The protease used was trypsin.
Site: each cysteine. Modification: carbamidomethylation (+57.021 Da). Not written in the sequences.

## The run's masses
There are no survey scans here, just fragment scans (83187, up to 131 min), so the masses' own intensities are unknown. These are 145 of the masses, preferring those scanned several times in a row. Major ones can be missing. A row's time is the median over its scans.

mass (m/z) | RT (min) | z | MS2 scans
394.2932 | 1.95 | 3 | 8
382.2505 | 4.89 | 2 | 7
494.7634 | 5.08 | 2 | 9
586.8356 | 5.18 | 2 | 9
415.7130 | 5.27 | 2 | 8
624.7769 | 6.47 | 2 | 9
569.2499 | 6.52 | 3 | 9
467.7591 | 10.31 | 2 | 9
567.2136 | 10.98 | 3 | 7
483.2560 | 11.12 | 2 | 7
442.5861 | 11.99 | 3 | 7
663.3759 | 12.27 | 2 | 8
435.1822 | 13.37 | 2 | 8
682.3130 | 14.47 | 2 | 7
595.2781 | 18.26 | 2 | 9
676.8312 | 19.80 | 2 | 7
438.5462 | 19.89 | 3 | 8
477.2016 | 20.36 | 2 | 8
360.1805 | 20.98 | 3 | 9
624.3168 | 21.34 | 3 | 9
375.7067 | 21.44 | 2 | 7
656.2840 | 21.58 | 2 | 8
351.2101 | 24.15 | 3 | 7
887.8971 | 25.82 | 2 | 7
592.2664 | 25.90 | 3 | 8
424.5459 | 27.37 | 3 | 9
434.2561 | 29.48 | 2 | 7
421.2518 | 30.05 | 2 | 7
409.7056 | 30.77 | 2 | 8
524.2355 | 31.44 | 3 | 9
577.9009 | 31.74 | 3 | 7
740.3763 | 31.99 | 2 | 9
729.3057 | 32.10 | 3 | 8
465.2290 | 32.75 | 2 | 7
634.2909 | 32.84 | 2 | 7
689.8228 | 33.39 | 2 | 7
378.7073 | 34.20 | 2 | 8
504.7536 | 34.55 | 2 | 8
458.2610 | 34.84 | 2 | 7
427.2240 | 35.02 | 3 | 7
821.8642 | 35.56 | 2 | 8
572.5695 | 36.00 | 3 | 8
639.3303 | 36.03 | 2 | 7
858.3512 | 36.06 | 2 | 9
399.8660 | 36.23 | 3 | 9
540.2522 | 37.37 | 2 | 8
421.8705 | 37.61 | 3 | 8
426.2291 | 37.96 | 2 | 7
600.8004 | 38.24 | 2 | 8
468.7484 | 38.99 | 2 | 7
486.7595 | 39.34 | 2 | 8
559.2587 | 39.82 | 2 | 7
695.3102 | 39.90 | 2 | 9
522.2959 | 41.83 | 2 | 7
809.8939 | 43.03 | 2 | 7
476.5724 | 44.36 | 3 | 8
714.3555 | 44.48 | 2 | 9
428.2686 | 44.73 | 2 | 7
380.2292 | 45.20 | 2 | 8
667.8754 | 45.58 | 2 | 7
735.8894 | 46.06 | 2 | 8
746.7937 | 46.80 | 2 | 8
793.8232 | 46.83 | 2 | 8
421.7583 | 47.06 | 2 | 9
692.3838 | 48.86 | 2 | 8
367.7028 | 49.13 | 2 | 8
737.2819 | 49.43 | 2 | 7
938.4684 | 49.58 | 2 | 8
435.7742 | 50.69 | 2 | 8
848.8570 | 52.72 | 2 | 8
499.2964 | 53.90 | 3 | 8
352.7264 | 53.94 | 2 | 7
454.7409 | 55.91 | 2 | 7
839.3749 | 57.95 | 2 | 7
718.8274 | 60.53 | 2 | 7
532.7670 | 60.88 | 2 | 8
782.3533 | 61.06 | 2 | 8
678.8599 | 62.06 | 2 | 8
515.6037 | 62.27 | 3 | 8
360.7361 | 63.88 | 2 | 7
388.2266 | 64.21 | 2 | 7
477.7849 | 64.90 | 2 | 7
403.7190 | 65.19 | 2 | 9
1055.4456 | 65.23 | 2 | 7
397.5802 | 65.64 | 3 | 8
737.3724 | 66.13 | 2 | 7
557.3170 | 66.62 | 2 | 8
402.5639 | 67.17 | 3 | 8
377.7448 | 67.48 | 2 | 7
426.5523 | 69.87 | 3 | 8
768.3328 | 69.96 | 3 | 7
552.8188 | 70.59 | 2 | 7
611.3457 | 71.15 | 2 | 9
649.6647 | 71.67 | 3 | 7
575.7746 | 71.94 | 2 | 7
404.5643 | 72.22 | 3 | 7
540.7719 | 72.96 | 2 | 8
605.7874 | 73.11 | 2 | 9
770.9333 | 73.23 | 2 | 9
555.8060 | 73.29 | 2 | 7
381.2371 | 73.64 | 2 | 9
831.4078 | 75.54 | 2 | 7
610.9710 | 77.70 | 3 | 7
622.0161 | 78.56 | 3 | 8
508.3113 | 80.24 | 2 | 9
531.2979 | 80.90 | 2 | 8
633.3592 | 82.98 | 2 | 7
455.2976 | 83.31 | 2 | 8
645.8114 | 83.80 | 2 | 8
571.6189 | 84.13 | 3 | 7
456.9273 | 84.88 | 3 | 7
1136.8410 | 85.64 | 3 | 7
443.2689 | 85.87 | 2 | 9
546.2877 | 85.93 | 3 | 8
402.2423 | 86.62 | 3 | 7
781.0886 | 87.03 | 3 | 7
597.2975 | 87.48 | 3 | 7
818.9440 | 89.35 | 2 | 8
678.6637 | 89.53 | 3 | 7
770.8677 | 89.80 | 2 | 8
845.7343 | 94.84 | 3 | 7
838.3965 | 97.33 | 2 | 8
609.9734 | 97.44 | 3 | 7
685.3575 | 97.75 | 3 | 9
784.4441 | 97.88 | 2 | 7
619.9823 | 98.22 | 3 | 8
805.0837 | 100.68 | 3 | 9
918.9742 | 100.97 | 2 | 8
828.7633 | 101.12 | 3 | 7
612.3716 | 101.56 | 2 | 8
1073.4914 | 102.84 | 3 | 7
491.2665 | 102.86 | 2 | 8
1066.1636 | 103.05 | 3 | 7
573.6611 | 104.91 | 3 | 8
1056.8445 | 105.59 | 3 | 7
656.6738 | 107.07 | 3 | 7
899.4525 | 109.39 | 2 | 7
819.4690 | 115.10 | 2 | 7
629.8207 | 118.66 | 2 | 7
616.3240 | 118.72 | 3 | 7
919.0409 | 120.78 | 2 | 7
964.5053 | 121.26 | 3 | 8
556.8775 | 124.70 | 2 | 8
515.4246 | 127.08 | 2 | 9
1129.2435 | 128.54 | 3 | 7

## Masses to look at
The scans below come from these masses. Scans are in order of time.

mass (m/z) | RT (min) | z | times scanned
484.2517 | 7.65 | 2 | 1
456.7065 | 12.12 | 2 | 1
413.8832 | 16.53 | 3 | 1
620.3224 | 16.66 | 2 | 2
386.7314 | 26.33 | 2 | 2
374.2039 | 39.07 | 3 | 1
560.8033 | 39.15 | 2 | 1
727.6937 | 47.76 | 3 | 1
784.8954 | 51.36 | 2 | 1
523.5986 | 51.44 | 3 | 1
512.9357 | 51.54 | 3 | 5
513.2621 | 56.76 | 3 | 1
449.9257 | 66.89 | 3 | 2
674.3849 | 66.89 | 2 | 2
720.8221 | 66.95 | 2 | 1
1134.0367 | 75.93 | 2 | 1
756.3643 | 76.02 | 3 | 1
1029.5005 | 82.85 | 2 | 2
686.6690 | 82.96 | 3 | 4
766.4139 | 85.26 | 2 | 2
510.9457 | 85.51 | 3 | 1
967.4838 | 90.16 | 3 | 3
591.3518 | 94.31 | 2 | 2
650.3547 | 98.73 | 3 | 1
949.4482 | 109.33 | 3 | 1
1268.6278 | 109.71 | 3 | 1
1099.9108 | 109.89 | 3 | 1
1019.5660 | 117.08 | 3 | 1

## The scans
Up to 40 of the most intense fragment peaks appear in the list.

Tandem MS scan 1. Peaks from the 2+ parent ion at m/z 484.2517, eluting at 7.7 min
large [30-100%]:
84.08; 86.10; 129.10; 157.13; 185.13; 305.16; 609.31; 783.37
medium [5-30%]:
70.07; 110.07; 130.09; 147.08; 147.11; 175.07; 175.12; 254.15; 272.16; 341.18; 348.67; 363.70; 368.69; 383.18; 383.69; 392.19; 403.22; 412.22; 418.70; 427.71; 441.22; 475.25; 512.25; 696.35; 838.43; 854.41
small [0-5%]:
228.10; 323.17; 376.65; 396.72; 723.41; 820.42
Candidate sequences:
  LASSPAHER - 99%
Ions assigned: 70.07 (imm. P) | 86.10 (imm. L/I) | 110.07 (imm. H) | 147.08 (SS-CO internal) | 157.13 (a_2) | 175.07 (SS internal) | 175.12 (y_1) | 185.13 (b_2) | 254.15 (b_3-H2O) | 272.16 (b_3) | 305.16 (y_5++) | 341.18 (b_4-H2O) | 348.67 (y_6++) | 383.18 (y_7-H2O++) | 392.19 (y_7++) | 418.70 (y_8-H2O++) | 427.71 (y_8++) | 441.22 (y_3) | 512.25 (y_4) | 609.31 (y_5) | 696.35 (y_6) | 783.37 (y_7) | 854.41 (y_8)

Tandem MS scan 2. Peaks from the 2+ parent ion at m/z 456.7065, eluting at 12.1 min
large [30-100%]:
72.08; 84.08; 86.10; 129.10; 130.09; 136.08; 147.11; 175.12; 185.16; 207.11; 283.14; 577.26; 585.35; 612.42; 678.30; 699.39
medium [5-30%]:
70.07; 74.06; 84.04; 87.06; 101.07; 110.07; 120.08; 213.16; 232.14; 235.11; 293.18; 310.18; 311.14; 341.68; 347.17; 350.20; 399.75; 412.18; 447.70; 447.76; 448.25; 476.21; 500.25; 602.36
Candidate sequences:
  AYTTEDGR - 99%
Ions assigned: 74.06 (imm. T) | 84.04 (imm. E-H2O) | 136.08 (imm. Y) | 175.12 (y_1) | 207.11 (a_2) | 232.14 (y_2) | 235.11 (b_2) | 347.17 (y_3) | 412.18 (y_7-H2O++) | 447.70 (precursor-H2O++) | 476.21 (y_4) | 577.26 (y_5) | 678.30 (y_6)

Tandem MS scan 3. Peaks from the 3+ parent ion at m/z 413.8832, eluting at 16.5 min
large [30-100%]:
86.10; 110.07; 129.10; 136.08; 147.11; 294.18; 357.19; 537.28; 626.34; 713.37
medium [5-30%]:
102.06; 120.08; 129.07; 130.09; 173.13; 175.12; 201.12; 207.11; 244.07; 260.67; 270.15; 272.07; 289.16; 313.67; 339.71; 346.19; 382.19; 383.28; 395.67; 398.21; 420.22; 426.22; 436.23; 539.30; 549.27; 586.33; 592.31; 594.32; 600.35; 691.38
Candidate sequences:
  KAGYEPGKDFK - 99%
Ions assigned: 102.06 (imm. E) | 129.10 (y_1-H2O) | 130.09 (y_1-NH3) | 136.08 (imm. Y) | 147.11 (y_1) | 294.18 (y_2) | 346.19 (y_6++) | 398.21 (PGKD internal) | 420.22 (b_4) | 549.27 (b_5) | 594.32 (y_5) | 691.38 (y_6)

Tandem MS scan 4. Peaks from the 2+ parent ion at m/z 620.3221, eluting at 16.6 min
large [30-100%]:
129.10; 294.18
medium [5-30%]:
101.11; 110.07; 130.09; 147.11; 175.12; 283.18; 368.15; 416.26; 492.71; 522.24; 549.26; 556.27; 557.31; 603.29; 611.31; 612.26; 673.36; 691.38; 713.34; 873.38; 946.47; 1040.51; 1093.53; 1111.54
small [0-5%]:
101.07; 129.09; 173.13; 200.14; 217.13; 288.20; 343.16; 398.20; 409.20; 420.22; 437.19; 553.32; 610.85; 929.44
The same neutral mass as scan 3, in a different charge state and at about the same time. Shared peaks include that scan's b_4, b_5, y_1, y_2 and y_6.
Candidate sequences:
  KAGYEPGKDFK - 99%
Ions assigned: 101.11 (a_1) | 129.10 (y_1-H2O) | 130.09 (y_1-NH3) | 147.11 (y_1) | 200.14 (b_2) | 283.18 (PGK internal) | 294.18 (y_2) | 398.20 (PGKD internal) | 409.20 (y_3) | 420.22 (b_4) | 549.26 (b_5) | 556.27 (y_10++) | 611.31 (precursor-H2O++) | 673.36 (y_6-H2O) | 691.38 (y_6) | 929.44 (b_9-NH3) | 946.47 (b_9) | 1040.51 (y_9) | 1093.53 (b_10) | 1111.54 (y_10)

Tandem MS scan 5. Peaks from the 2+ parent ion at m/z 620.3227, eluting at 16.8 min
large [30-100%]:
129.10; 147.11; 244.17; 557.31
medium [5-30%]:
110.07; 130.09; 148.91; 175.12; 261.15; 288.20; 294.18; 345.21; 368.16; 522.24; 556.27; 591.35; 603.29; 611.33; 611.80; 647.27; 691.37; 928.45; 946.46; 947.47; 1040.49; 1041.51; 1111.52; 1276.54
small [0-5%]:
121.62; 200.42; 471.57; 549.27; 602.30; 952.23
The same precursor as scan 4 and at about the same time. Shared peaks include scan 4's b_5, b_9, y_1, y_2, y_6, y_9, y_10 and y_10++.
Candidate sequences:
  KAGYEPGKDFK - 99%
Ions assigned: 129.10 (y_1-H2O) | 130.09 (y_1-NH3) | 147.11 (y_1) | 294.18 (y_2) | 549.27 (b_5) | 556.27 (y_10++) | 611.33 (precursor-H2O++) | 611.80 (precursor-NH3++) | 691.37 (y_6) | 928.45 (b_9-H2O) | 946.46 (b_9) | 947.47 (b_9 isotope) | 1040.49 (y_9) | 1111.52 (y_10)

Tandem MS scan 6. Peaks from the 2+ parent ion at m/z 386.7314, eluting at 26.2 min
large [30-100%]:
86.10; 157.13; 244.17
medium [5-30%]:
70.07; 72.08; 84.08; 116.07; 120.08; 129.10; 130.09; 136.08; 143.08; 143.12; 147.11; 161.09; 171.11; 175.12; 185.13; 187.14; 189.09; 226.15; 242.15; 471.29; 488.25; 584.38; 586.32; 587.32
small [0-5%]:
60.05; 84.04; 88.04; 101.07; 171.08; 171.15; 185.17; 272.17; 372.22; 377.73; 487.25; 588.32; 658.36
Candidate sequences:
  STIGAVPK - 98%
Ions assigned: 60.05 (a_1) | 70.07 (imm. P) | 72.08 (imm. V) | 84.08 (imm. K-NH3) | 86.10 (imm. L/I) | 129.10 (y_1-H2O) | 130.09 (y_1-NH3) | 143.12 (IG-CO internal) | 147.11 (y_1) | 161.09 (a_2) | 171.08 (b_2-H2O) | 171.11 (IG internal) | 189.09 (b_2) | 226.15 (y_2-H2O) | 242.15 (IGA internal) | 244.17 (y_2) | 377.73 (precursor-H2O++) | 471.29 (y_5) | 584.38 (y_6)

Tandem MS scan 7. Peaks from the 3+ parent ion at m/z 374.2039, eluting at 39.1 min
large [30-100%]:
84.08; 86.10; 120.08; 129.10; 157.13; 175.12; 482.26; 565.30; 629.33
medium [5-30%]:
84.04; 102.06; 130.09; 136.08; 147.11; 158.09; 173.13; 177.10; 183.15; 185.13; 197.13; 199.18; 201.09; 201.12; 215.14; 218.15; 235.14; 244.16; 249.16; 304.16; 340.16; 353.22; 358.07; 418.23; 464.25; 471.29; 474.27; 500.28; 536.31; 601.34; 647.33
Candidate sequences:
  ELKEFVAER - 99%
Ions assigned: 84.04 (imm. E-H2O) | 84.08 (imm. K-NH3) | 86.10 (imm. L/I) | 102.06 (a_1) | 120.08 (imm. F) | 158.09 (y_1-NH3) | 175.12 (y_1) | 201.09 (AE internal) | 215.14 (a_2) | 304.16 (y_2) | 353.22 (b_3-H2O) | 474.27 (y_4) | 482.26 (b_4-H2O) | 629.33 (b_5-H2O)

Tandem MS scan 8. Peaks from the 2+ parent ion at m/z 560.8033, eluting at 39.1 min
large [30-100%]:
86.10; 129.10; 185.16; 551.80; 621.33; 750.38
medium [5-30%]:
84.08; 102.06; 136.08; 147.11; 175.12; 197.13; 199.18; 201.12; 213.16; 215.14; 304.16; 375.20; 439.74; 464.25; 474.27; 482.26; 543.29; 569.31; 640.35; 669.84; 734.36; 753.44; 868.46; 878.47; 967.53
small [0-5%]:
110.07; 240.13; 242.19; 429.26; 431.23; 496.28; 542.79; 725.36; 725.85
Same neutral mass as scan 7, at another charge and at about the same time. Recurring here: that scan's y_1, y_2 and y_4.
Candidate sequences:
  ELKEFVAER - 99%
Ions assigned: 84.08 (imm. K-NH3) | 86.10 (imm. L/I) | 102.06 (a_1) | 175.12 (y_1) | 215.14 (a_2) | 242.19 (LK internal) | 304.16 (y_2) | 375.20 (y_3) | 431.23 (y_7-NH3++) | 439.74 (y_7++) | 474.27 (y_4) | 482.26 (b_4-H2O) | 496.28 (y_8++) | 551.80 (precursor-H2O++) | 621.33 (y_5) | 750.38 (y_6) | 878.47 (y_7)

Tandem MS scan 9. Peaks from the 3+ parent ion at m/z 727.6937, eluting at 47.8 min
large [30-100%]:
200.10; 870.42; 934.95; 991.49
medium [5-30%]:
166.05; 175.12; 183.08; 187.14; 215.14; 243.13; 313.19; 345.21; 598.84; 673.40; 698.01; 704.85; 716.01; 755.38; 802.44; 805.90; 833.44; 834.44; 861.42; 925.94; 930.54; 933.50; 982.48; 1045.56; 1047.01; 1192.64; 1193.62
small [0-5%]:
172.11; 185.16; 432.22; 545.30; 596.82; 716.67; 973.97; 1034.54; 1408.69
Candidate sequences: unidentified

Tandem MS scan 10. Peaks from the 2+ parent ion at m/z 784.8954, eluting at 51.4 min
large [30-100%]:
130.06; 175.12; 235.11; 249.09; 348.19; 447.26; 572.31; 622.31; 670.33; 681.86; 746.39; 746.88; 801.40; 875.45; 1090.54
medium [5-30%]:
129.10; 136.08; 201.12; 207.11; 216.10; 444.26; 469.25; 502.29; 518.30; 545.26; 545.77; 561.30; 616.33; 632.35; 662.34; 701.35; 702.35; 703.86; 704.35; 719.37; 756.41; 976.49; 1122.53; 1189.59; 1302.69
Candidate sequences: no reliable match

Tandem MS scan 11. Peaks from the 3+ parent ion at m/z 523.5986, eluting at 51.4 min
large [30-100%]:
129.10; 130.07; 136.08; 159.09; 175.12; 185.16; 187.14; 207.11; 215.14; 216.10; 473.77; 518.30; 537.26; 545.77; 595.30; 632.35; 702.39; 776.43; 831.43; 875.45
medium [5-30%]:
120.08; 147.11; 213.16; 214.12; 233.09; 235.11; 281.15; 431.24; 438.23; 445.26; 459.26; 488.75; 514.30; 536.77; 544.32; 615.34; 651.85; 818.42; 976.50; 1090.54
Candidate sequences: not identified

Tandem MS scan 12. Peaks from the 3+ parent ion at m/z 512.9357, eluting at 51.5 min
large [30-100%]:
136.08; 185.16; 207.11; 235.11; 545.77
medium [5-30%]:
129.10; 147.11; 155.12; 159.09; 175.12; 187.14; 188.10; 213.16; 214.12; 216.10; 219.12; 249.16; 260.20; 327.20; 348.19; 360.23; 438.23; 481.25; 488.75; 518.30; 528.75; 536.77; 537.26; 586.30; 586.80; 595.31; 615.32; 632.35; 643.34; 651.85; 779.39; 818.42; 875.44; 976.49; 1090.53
Candidate sequences:
  AYLVNTGWNGTGKR - 99%
Ions assigned: 136.08 (imm. Y) | 159.09 (imm. W) | 175.12 (y_1) | 185.16 (LV-CO internal) | 188.10 (NT-CO internal) | 207.11 (a_2) | 213.16 (LV internal) | 214.12 (VN internal) | 216.10 (NT internal) | 235.11 (b_2) | 327.20 (LVN internal) | 348.19 (b_3) | 360.23 (y_3) | 438.23 (y_8++) | 488.75 (y_9++) | 518.30 (y_5) | 536.77 (y_10-H2O++) | 537.26 (y_10-NH3++) | 545.77 (y_10++) | 586.30 (y_11-H2O++) | 586.80 (y_11-H2O++ isotope) | 595.31 (y_11++) | 615.32 (y_6-NH3) | 632.35 (y_6) | 643.34 (y_12-NH3++) | 651.85 (y_12++) | 818.42 (y_7) | 875.44 (y_8) | 976.49 (y_9) | 1090.53 (y_10)

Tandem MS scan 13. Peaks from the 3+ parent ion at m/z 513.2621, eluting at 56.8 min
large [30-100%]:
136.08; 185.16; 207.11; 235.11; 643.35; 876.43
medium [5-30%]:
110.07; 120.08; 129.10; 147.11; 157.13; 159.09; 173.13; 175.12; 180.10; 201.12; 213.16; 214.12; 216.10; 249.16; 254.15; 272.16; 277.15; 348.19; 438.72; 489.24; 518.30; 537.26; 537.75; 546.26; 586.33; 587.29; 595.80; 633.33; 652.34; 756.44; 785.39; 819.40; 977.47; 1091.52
Relative to scan 12, this peptide measures about 0.98 Da heavier. Recurring here: that scan's b_2, b_3, y_1 and y_5. Shifted by that mass, divided by the ion's charge: scan 12's y_6 to 633.33, y_7 to 819.40, y_8 to 876.43, y_8++ to 438.72, y_9 to 977.47.
Candidate sequences:
  AYLVNTGWN[Deamidated]GTGKR - 99%
Ions assigned: 136.08 (imm. Y) | 159.09 (imm. W) | 175.12 (y_1) | 185.16 (LV-CO internal) | 207.11 (a_2) | 213.16 (LV internal) | 214.12 (VN internal) | 216.10 (NT internal) | 235.11 (b_2) | 249.16 (YL-CO internal) | 277.15 (YL internal) | 348.19 (b_3) | 438.72 (y_8++) | 489.24 (y_9++) | 518.30 (y_5) | 537.26 (y_10-H2O++) | 537.75 (y_10-NH3++) | 546.26 (y_10++) | 587.29 (y_11-NH3++) | 595.80 (y_11++) | 633.33 (y_6) | 652.34 (y_12++) | 819.40 (y_7) | 876.43 (y_8) | 977.47 (y_9) | 1091.52 (y_10)

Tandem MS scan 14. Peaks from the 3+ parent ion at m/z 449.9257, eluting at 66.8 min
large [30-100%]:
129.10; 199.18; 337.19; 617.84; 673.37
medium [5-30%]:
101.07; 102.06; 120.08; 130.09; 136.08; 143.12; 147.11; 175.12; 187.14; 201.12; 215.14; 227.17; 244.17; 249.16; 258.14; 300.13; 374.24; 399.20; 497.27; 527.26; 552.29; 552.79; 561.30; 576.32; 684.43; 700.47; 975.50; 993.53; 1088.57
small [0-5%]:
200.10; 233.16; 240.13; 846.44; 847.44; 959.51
Candidate sequences:
  ILQGIRDLYEK - 99%
Ions assigned: 101.07 (imm. Q) | 102.06 (imm. E) | 129.10 (y_1-H2O) | 130.09 (y_1-NH3) | 136.08 (imm. Y) | 147.11 (y_1) | 199.18 (a_2) | 227.17 (b_2) | 258.14 (y_2-H2O) | 497.27 (y_8++) | 552.79 (y_9-NH3++) | 561.30 (y_9++) | 617.84 (y_10++) | 993.53 (y_8)

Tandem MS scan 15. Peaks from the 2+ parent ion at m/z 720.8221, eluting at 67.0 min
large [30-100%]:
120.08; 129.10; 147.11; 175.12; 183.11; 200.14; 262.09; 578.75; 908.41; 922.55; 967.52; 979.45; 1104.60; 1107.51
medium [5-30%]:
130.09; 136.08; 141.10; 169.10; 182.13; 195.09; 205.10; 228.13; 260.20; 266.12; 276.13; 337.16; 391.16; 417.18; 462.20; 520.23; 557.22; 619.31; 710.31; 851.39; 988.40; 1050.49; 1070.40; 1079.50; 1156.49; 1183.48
Candidate sequences:
  ADFGAAGMTVTEDR - 99%
Ions assigned: 120.08 (imm. F) | 175.12 (y_1) | 276.13 (FGA internal) | 391.16 (b_4) | 462.20 (b_5) | 520.23 (y_4) | 619.31 (y_5) | 851.39 (y_7) | 908.41 (y_8) | 979.45 (y_9) | 1050.49 (y_10) | 1107.51 (y_11)

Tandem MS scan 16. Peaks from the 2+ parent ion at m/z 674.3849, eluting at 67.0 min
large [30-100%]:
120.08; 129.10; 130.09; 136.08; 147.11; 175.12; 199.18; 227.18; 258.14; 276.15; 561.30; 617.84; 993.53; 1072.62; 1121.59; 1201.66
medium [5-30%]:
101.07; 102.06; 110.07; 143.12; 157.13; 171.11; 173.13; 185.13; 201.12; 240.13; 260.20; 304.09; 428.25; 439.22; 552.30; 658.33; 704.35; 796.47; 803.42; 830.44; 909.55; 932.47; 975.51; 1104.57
Same neutral mass as scan 14, in a different charge state and at about the same time. The peaks in common include scan 14's b_2, y_1, y_8, y_9++ and y_10++.
Candidate sequences:
  ILQGIRDLYEK - 99%
Ions assigned: 101.07 (imm. Q) | 102.06 (imm. E) | 129.10 (y_1-H2O) | 130.09 (y_1-NH3) | 136.08 (imm. Y) | 143.12 (GI-CO internal) | 147.11 (y_1) | 171.11 (GI internal) | 199.18 (a_2) | 227.18 (b_2) | 258.14 (y_2-H2O) | 276.15 (y_2) | 439.22 (y_3) | 552.30 (y_4) | 561.30 (y_9++) | 617.84 (y_10++) | 796.47 (b_7) | 909.55 (b_8) | 993.53 (y_8) | 1072.62 (b_9) | 1104.57 (y_9-NH3) | 1121.59 (y_9) | 1201.66 (b_10)

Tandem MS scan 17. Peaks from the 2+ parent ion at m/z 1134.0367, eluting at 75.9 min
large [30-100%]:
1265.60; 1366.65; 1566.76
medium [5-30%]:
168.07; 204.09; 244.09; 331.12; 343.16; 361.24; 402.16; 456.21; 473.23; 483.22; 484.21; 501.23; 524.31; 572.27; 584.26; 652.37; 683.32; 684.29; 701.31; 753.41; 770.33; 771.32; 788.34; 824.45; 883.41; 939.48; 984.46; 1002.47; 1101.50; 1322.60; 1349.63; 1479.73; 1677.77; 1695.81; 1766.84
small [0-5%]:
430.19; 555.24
Candidate sequences:
  ASNEVAESITPNDDATQYTIK - 99%
Ions assigned: 244.09 (NE internal) | 331.12 (SNE internal) | 343.16 (NEV internal) | 361.24 (y_3) | 402.16 (b_4) | 430.19 (SNEV internal) | 473.23 (a_5) | 483.22 (b_5-H2O) | 484.21 (b_5-NH3) | 501.23 (b_5) | 524.31 (y_4) | 555.24 (b_6-NH3) | 572.27 (b_6) | 652.37 (y_5) | 701.31 (b_7) | 753.41 (y_6) | 770.33 (b_8-H2O) | 771.32 (b_8-NH3) | 788.34 (b_8) | 824.45 (y_7) | 883.41 (b_9-H2O) | 939.48 (y_8) | 984.46 (b_10-H2O) | 1002.47 (b_10) | 1265.60 (y_11) | 1366.65 (y_12) | 1479.73 (y_13) | 1566.76 (y_14) | 1695.81 (y_15) | 1766.84 (y_16)

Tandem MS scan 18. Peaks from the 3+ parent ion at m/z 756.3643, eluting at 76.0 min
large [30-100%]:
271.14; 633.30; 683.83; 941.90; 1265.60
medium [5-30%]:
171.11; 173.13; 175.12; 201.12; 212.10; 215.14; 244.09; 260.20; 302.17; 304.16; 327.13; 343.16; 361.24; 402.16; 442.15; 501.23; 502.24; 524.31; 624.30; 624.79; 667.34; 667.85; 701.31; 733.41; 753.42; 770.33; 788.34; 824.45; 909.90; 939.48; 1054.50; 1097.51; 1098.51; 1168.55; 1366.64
Same neutral mass as scan 17, at another charge and at about the same time. The peaks in common include that scan's b_8, y_3, y_4, y_6, y_7, y_8, y_11 and y_12.
Candidate sequences:
  ASNEVAESITPNDDATQYTIK - 99%
Ions assigned: 171.11 (VA internal) | 173.13 (SI-CO internal) | 201.12 (SI internal) | 212.10 (PN internal) | 215.14 (IT internal) | 244.09 (NE internal) | 260.20 (y_2) | 302.17 (SIT internal) | 327.13 (PND internal) | 343.16 (NEV internal) | 361.24 (y_3) | 402.16 (b_4) | 501.23 (b_5) | 524.31 (y_4) | 624.30 (y_11-H2O++) | 624.79 (y_11-NH3++) | 633.30 (y_11++) | 683.83 (y_12++) | 701.31 (b_7) | 753.42 (y_6) | 770.33 (b_8-H2O) | 788.34 (b_8) | 824.45 (y_7) | 939.48 (y_8) | 1054.50 (y_9) | 1098.51 (y_20++) | 1168.55 (y_10) | 1265.60 (y_11) | 1366.64 (y_12)

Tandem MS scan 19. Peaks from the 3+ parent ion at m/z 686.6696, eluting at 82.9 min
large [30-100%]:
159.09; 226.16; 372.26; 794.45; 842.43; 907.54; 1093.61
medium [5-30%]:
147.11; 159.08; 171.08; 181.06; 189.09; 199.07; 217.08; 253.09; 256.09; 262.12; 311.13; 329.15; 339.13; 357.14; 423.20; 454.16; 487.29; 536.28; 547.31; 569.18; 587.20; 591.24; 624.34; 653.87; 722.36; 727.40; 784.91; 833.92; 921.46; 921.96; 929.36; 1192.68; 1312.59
Candidate sequences:
  ESGTDDFNVWIGLHDPKK - 99%
Ions assigned: 147.11 (y_1) | 159.08 (GT internal) | 159.09 (imm. W) | 189.09 (a_2) | 199.07 (b_2-H2O) | 217.08 (b_2) | 226.16 (PK internal) | 253.09 (HD internal) | 256.09 (b_3-H2O) | 262.12 (FN internal) | 357.14 (b_4-H2O) | 372.26 (y_3) | 423.20 (GLHD internal) | 487.29 (y_4) | 547.31 (y_9++) | 587.20 (b_6-H2O) | 624.34 (y_5) | 653.87 (y_11++) | 727.40 (y_12++) | 784.91 (y_13++) | 794.45 (y_7) | 833.92 (y_14-NH3++) | 842.43 (y_14++) | 907.54 (y_8) | 921.46 (y_16++) | 921.96 (y_16++ isotope) | 1093.61 (y_9) | 1192.68 (y_10)

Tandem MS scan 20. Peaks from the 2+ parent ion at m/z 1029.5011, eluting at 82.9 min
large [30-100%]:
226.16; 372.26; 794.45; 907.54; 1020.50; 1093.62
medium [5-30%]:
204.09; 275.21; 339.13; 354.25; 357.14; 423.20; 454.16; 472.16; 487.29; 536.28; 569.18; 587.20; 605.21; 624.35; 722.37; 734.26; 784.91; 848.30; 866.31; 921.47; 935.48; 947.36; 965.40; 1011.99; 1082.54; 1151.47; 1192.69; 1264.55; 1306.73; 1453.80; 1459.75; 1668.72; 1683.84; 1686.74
Same neutral mass as scan 19, at another charge and at about the same time. Shared peaks include that scan's y_4, y_5, y_7, y_8, y_9, y_10, y_13++ and y_16++.
Candidate sequences:
  ESGTDDFNVWIGLHDPKK - 99%
Ions assigned: 226.16 (PK internal) | 275.21 (y_2) | 354.25 (y_3-H2O) | 357.14 (b_4-H2O) | 372.26 (y_3) | 423.20 (GLHD internal) | 472.16 (b_5-H2O) | 487.29 (y_4) | 587.20 (b_6-H2O) | 605.21 (b_6) | 624.35 (y_5) | 734.26 (b_7-H2O) | 784.91 (y_13++) | 794.45 (y_7) | 848.30 (b_8-H2O) | 866.31 (b_8) | 907.54 (y_8) | 921.47 (y_16++) | 965.40 (b_9) | 1020.50 (precursor-H2O++) | 1093.62 (y_9) | 1151.47 (b_10) | 1192.69 (y_10) | 1264.55 (b_11) | 1306.73 (y_11) | 1453.80 (y_12) | 1668.72 (b_15-H2O) | 1683.84 (y_14) | 1686.74 (b_15)

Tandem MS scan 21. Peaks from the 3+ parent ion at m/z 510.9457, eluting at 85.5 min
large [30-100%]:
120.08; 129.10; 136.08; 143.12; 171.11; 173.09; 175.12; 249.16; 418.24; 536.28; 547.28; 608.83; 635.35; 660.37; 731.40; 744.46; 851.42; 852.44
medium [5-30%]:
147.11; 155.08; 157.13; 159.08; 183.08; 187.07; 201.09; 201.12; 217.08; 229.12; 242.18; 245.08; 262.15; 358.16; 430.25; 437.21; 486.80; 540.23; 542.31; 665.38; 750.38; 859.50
Candidate sequences:
  EALDELKAIEGVSR via the M+1 peak - 99%
Ions assigned: 159.08 (EG-CO internal) | 173.09 (a_2) | 175.12 (y_1) | 183.08 (b_2-H2O) | 187.07 (EG internal) | 201.09 (b_2) | 201.12 (LD-CO internal) | 217.08 (DE-CO internal) | 229.12 (LD internal) | 242.18 (LK internal) | 245.08 (DE internal) | 262.15 (y_2) | 358.16 (LDE internal) | 418.24 (y_4) | 430.25 (y_8++) | 486.80 (y_9++) | 540.23 (b_5-H2O) | 542.31 (y_10-H2O++) | 547.28 (y_5) | 608.83 (y_11++) | 660.37 (y_6) | 665.38 (y_12++) | 731.40 (y_7) | 852.44 (b_8-H2O) | 859.50 (y_8)

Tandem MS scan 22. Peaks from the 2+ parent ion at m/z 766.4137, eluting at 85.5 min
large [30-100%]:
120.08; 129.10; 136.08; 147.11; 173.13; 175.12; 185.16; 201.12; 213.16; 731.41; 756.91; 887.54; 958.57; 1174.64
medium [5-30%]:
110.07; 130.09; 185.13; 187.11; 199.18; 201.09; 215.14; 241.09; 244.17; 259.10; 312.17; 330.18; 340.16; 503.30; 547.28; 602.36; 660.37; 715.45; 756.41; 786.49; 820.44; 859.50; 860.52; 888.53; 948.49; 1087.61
Candidate sequences:
  EALDELKAIEGVSR via the M+2 peak - 80%
  something unlisted - 20%
Ions assigned: 175.12 (y_1) | 201.09 (b_2) | 547.28 (y_5) | 660.37 (y_6) | 731.41 (y_7) | 756.41 (precursor-H2O++) | 756.91 (precursor-H2O++ isotope) | 859.50 (y_8)

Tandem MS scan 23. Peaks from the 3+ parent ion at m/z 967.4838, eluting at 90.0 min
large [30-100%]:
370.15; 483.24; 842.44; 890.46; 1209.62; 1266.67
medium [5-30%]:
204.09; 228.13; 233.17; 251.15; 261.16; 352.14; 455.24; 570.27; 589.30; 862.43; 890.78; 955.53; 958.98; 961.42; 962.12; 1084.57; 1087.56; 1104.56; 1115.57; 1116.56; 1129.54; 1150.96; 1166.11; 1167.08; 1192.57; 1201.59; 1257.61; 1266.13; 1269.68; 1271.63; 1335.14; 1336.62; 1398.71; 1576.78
Candidate sequences:
  MTHISTGGGASLEFLEGKELPGVAAANDK - 90%
Ions assigned: 228.13 (GVA internal) | 251.15 (HI internal) | 261.16 (FL internal) | 352.14 (b_3-H2O) | 370.15 (b_3) | 455.24 (a_4) | 483.24 (b_4) | 570.27 (b_5) | 589.30 (y_6) | 842.44 (y_9) | 955.53 (y_10) | 1084.57 (y_11) | 1115.57 (y_23++) | 1166.11 (y_24++) | 1209.62 (y_25++) | 1269.68 (y_13) | 1398.71 (y_14)

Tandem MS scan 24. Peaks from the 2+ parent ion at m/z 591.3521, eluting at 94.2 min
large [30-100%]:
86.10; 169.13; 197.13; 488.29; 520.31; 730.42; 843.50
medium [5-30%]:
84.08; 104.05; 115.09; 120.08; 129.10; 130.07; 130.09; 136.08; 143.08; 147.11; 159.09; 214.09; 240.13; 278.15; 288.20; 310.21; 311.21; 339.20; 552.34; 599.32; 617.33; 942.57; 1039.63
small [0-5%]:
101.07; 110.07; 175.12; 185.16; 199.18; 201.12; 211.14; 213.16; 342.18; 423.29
Candidate sequences:
  AAPVLLEPIMK - 99%
Ions assigned: 84.08 (imm. K-NH3) | 86.10 (imm. L/I) | 104.05 (imm. M) | 115.09 (a_2) | 129.10 (y_1-H2O) | 130.09 (y_1-NH3) | 143.08 (b_2) | 147.11 (y_1) | 169.13 (PV-CO internal) | 185.16 (VL-CO internal) | 197.13 (PV internal) | 211.14 (PI internal) | 213.16 (VL internal) | 240.13 (b_3) | 278.15 (y_2) | 310.21 (PVL internal) | 311.21 (a_4) | 339.20 (b_4) | 342.18 (PIM internal) | 423.29 (PVLL internal) | 488.29 (y_4) | 520.31 (y_9++) | 552.34 (PVLLE internal) | 599.32 (y_5-H2O) | 617.33 (y_5) | 730.42 (y_6) | 843.50 (y_7) | 942.57 (y_8) | 1039.63 (y_9)

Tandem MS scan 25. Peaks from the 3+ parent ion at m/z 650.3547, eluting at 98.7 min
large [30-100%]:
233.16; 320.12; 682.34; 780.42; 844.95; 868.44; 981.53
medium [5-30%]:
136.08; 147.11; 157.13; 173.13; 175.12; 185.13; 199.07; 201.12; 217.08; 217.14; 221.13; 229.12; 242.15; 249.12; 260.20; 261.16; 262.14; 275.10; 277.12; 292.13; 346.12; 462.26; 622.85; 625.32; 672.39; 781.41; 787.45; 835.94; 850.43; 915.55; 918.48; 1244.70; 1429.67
Candidate sequences:
  LFESEVTEVKEGIVEIK - 99%
Ions assigned: 147.11 (y_1) | 173.13 (VT-CO internal) | 199.07 (ES-H2O internal) | 201.12 (VT internal) | 217.08 (ES internal) | 229.12 (EV internal) | 233.16 (a_2) | 249.12 (FE-CO internal) | 260.20 (y_2) | 261.16 (b_2) | 277.12 (FE internal) | 346.12 (ESE internal) | 622.85 (y_11++) | 672.39 (y_12++) | 780.42 (y_14++) | 787.45 (y_7) | 835.94 (y_15-H2O++) | 844.95 (y_15++) | 915.55 (y_8) | 918.48 (y_16++) | 1244.70 (y_11)

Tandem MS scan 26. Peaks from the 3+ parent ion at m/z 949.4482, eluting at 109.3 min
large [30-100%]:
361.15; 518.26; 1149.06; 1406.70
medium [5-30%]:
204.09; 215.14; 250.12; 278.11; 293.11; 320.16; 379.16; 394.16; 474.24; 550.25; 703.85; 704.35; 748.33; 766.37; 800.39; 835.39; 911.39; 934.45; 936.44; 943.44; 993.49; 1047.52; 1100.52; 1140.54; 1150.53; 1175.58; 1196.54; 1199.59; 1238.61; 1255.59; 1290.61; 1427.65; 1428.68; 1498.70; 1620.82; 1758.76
Candidate sequences:
  GVYETPGGTILMEAHDQLEELCLDR - 90%
Ions assigned: 320.16 (b_3) | 394.16 (YET internal) | 550.25 (b_5) | 936.44 (y_15++) | 943.44 (precursor-H2O+++) | 1047.52 (y_8) | 1100.52 (y_19++) | 1140.54 (y_20-NH3++) | 1149.06 (y_20++) | 1175.58 (y_9) | 1199.59 (y_21++) | 1255.59 (y_22-NH3++) | 1290.61 (y_10) | 1427.65 (y_11) | 1498.70 (y_12) | 1758.76 (y_14)

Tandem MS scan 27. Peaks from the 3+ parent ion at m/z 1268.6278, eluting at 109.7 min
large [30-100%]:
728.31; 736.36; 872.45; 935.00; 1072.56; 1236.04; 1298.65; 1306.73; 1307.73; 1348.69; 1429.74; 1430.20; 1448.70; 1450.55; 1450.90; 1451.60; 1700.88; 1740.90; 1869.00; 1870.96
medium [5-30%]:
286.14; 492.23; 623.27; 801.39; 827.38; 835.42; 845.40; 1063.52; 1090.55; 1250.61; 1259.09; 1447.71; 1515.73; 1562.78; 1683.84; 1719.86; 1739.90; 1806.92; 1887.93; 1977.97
Candidate sequences:
  DGSVTSVQAVYVPADDLTDPAPATTFAHLDATTVLSR via the M+2 peak - 60%
  something unlisted - 40%
Ions assigned: 827.38 (b_9-H2O) | 845.40 (b_9) | 935.00 (y_18++) | 1090.55 (y_21-H2O++) | 1298.65 (y_25++) | 1429.74 (y_27++) | 1683.84 (y_16-NH3) | 1700.88 (y_16) | 1806.92 (y_35-NH3++) | 1869.00 (y_18)

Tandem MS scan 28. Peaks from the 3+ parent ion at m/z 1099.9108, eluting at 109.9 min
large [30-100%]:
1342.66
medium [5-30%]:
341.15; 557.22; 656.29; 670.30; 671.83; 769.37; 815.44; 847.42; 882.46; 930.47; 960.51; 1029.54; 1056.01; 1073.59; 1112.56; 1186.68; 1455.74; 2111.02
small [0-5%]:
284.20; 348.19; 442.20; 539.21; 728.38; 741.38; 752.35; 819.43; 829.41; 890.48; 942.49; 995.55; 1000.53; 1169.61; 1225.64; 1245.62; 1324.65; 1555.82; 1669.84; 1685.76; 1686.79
Candidate sequences:
  LGLAYDDVLLLPNETDVIPSEVDTSTHLTR via the M+1 peak - 90%
Ions assigned: 284.20 (b_3) | 341.15 (PNE internal) | 348.19 (LAY internal) | 442.20 (PNET internal) | 557.22 (PNETD internal) | 656.29 (PNETDV internal) | 671.83 (y_12++) | 728.38 (y_13++) | 815.44 (y_7) | 829.41 (b_8-H2O) | 847.42 (b_8) | 930.47 (y_8) | 942.49 (b_9-H2O) | 960.51 (b_9) | 1029.54 (y_9) | 1056.01 (y_19++) | 1073.59 (b_10) | 1112.56 (y_20++) | 1186.68 (b_11) | 1225.64 (y_22++) | 1245.62 (y_11) | 1324.65 (y_12-H2O) | 1342.66 (y_12) | 1455.74 (y_13) | 1669.84 (y_15) | 2111.02 (y_19)

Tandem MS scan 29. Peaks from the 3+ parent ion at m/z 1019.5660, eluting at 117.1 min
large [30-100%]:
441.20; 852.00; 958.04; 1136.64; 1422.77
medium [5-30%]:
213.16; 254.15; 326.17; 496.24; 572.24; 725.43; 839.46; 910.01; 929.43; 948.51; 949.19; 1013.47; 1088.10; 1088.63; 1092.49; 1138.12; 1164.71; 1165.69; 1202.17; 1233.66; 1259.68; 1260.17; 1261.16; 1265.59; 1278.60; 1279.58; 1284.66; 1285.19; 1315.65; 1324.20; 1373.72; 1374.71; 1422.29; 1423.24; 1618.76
Candidate sequences: no reliable match

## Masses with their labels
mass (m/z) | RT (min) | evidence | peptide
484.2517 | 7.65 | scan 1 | LASSPAHER
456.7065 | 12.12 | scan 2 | AYTTEDGR
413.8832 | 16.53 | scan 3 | KAGYEPGKDFK
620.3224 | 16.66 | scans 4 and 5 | KAGYEPGKDFK
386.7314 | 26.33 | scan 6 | STIGAVPK
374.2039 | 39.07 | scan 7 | ELKEFVAER
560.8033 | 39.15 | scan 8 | ELKEFVAER
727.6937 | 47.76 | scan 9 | no label
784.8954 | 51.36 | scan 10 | no label
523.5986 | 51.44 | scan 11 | no label
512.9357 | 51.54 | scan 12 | AYLVNTGWNGTGKR
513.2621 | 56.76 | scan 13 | AYLVNTGWN[Deamidated]GTGKR
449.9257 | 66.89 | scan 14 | ILQGIRDLYEK
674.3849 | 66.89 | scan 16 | ILQGIRDLYEK
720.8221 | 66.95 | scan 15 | ADFGAAGMTVTEDR
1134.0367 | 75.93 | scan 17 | ASNEVAESITPNDDATQYTIK
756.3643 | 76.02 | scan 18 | ASNEVAESITPNDDATQYTIK
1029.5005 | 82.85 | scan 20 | ESGTDDFNVWIGLHDPKK
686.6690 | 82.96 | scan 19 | ESGTDDFNVWIGLHDPKK
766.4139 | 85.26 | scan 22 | EALDELKAIEGVSR via the M+2 peak (uncertain)
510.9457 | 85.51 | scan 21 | EALDELKAIEGVSR via the M+1 peak
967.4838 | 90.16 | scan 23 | MTHISTGGGASLEFLEGKELPGVAAANDK
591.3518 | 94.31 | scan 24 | AAPVLLEPIMK
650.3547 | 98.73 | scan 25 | LFESEVTEVKEGIVEIK
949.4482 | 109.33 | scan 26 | GVYETPGGTILMEAHDQLEELCLDR
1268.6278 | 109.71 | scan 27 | DGSVTSVQAVYVPADDLTDPAPATTFAHLDATTVLSR via the M+2 peak (uncertain)
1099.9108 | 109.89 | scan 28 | LGLAYDDVLLLPNETDVIPSEVDTSTHLTR via the M+1 peak
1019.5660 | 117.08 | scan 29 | no label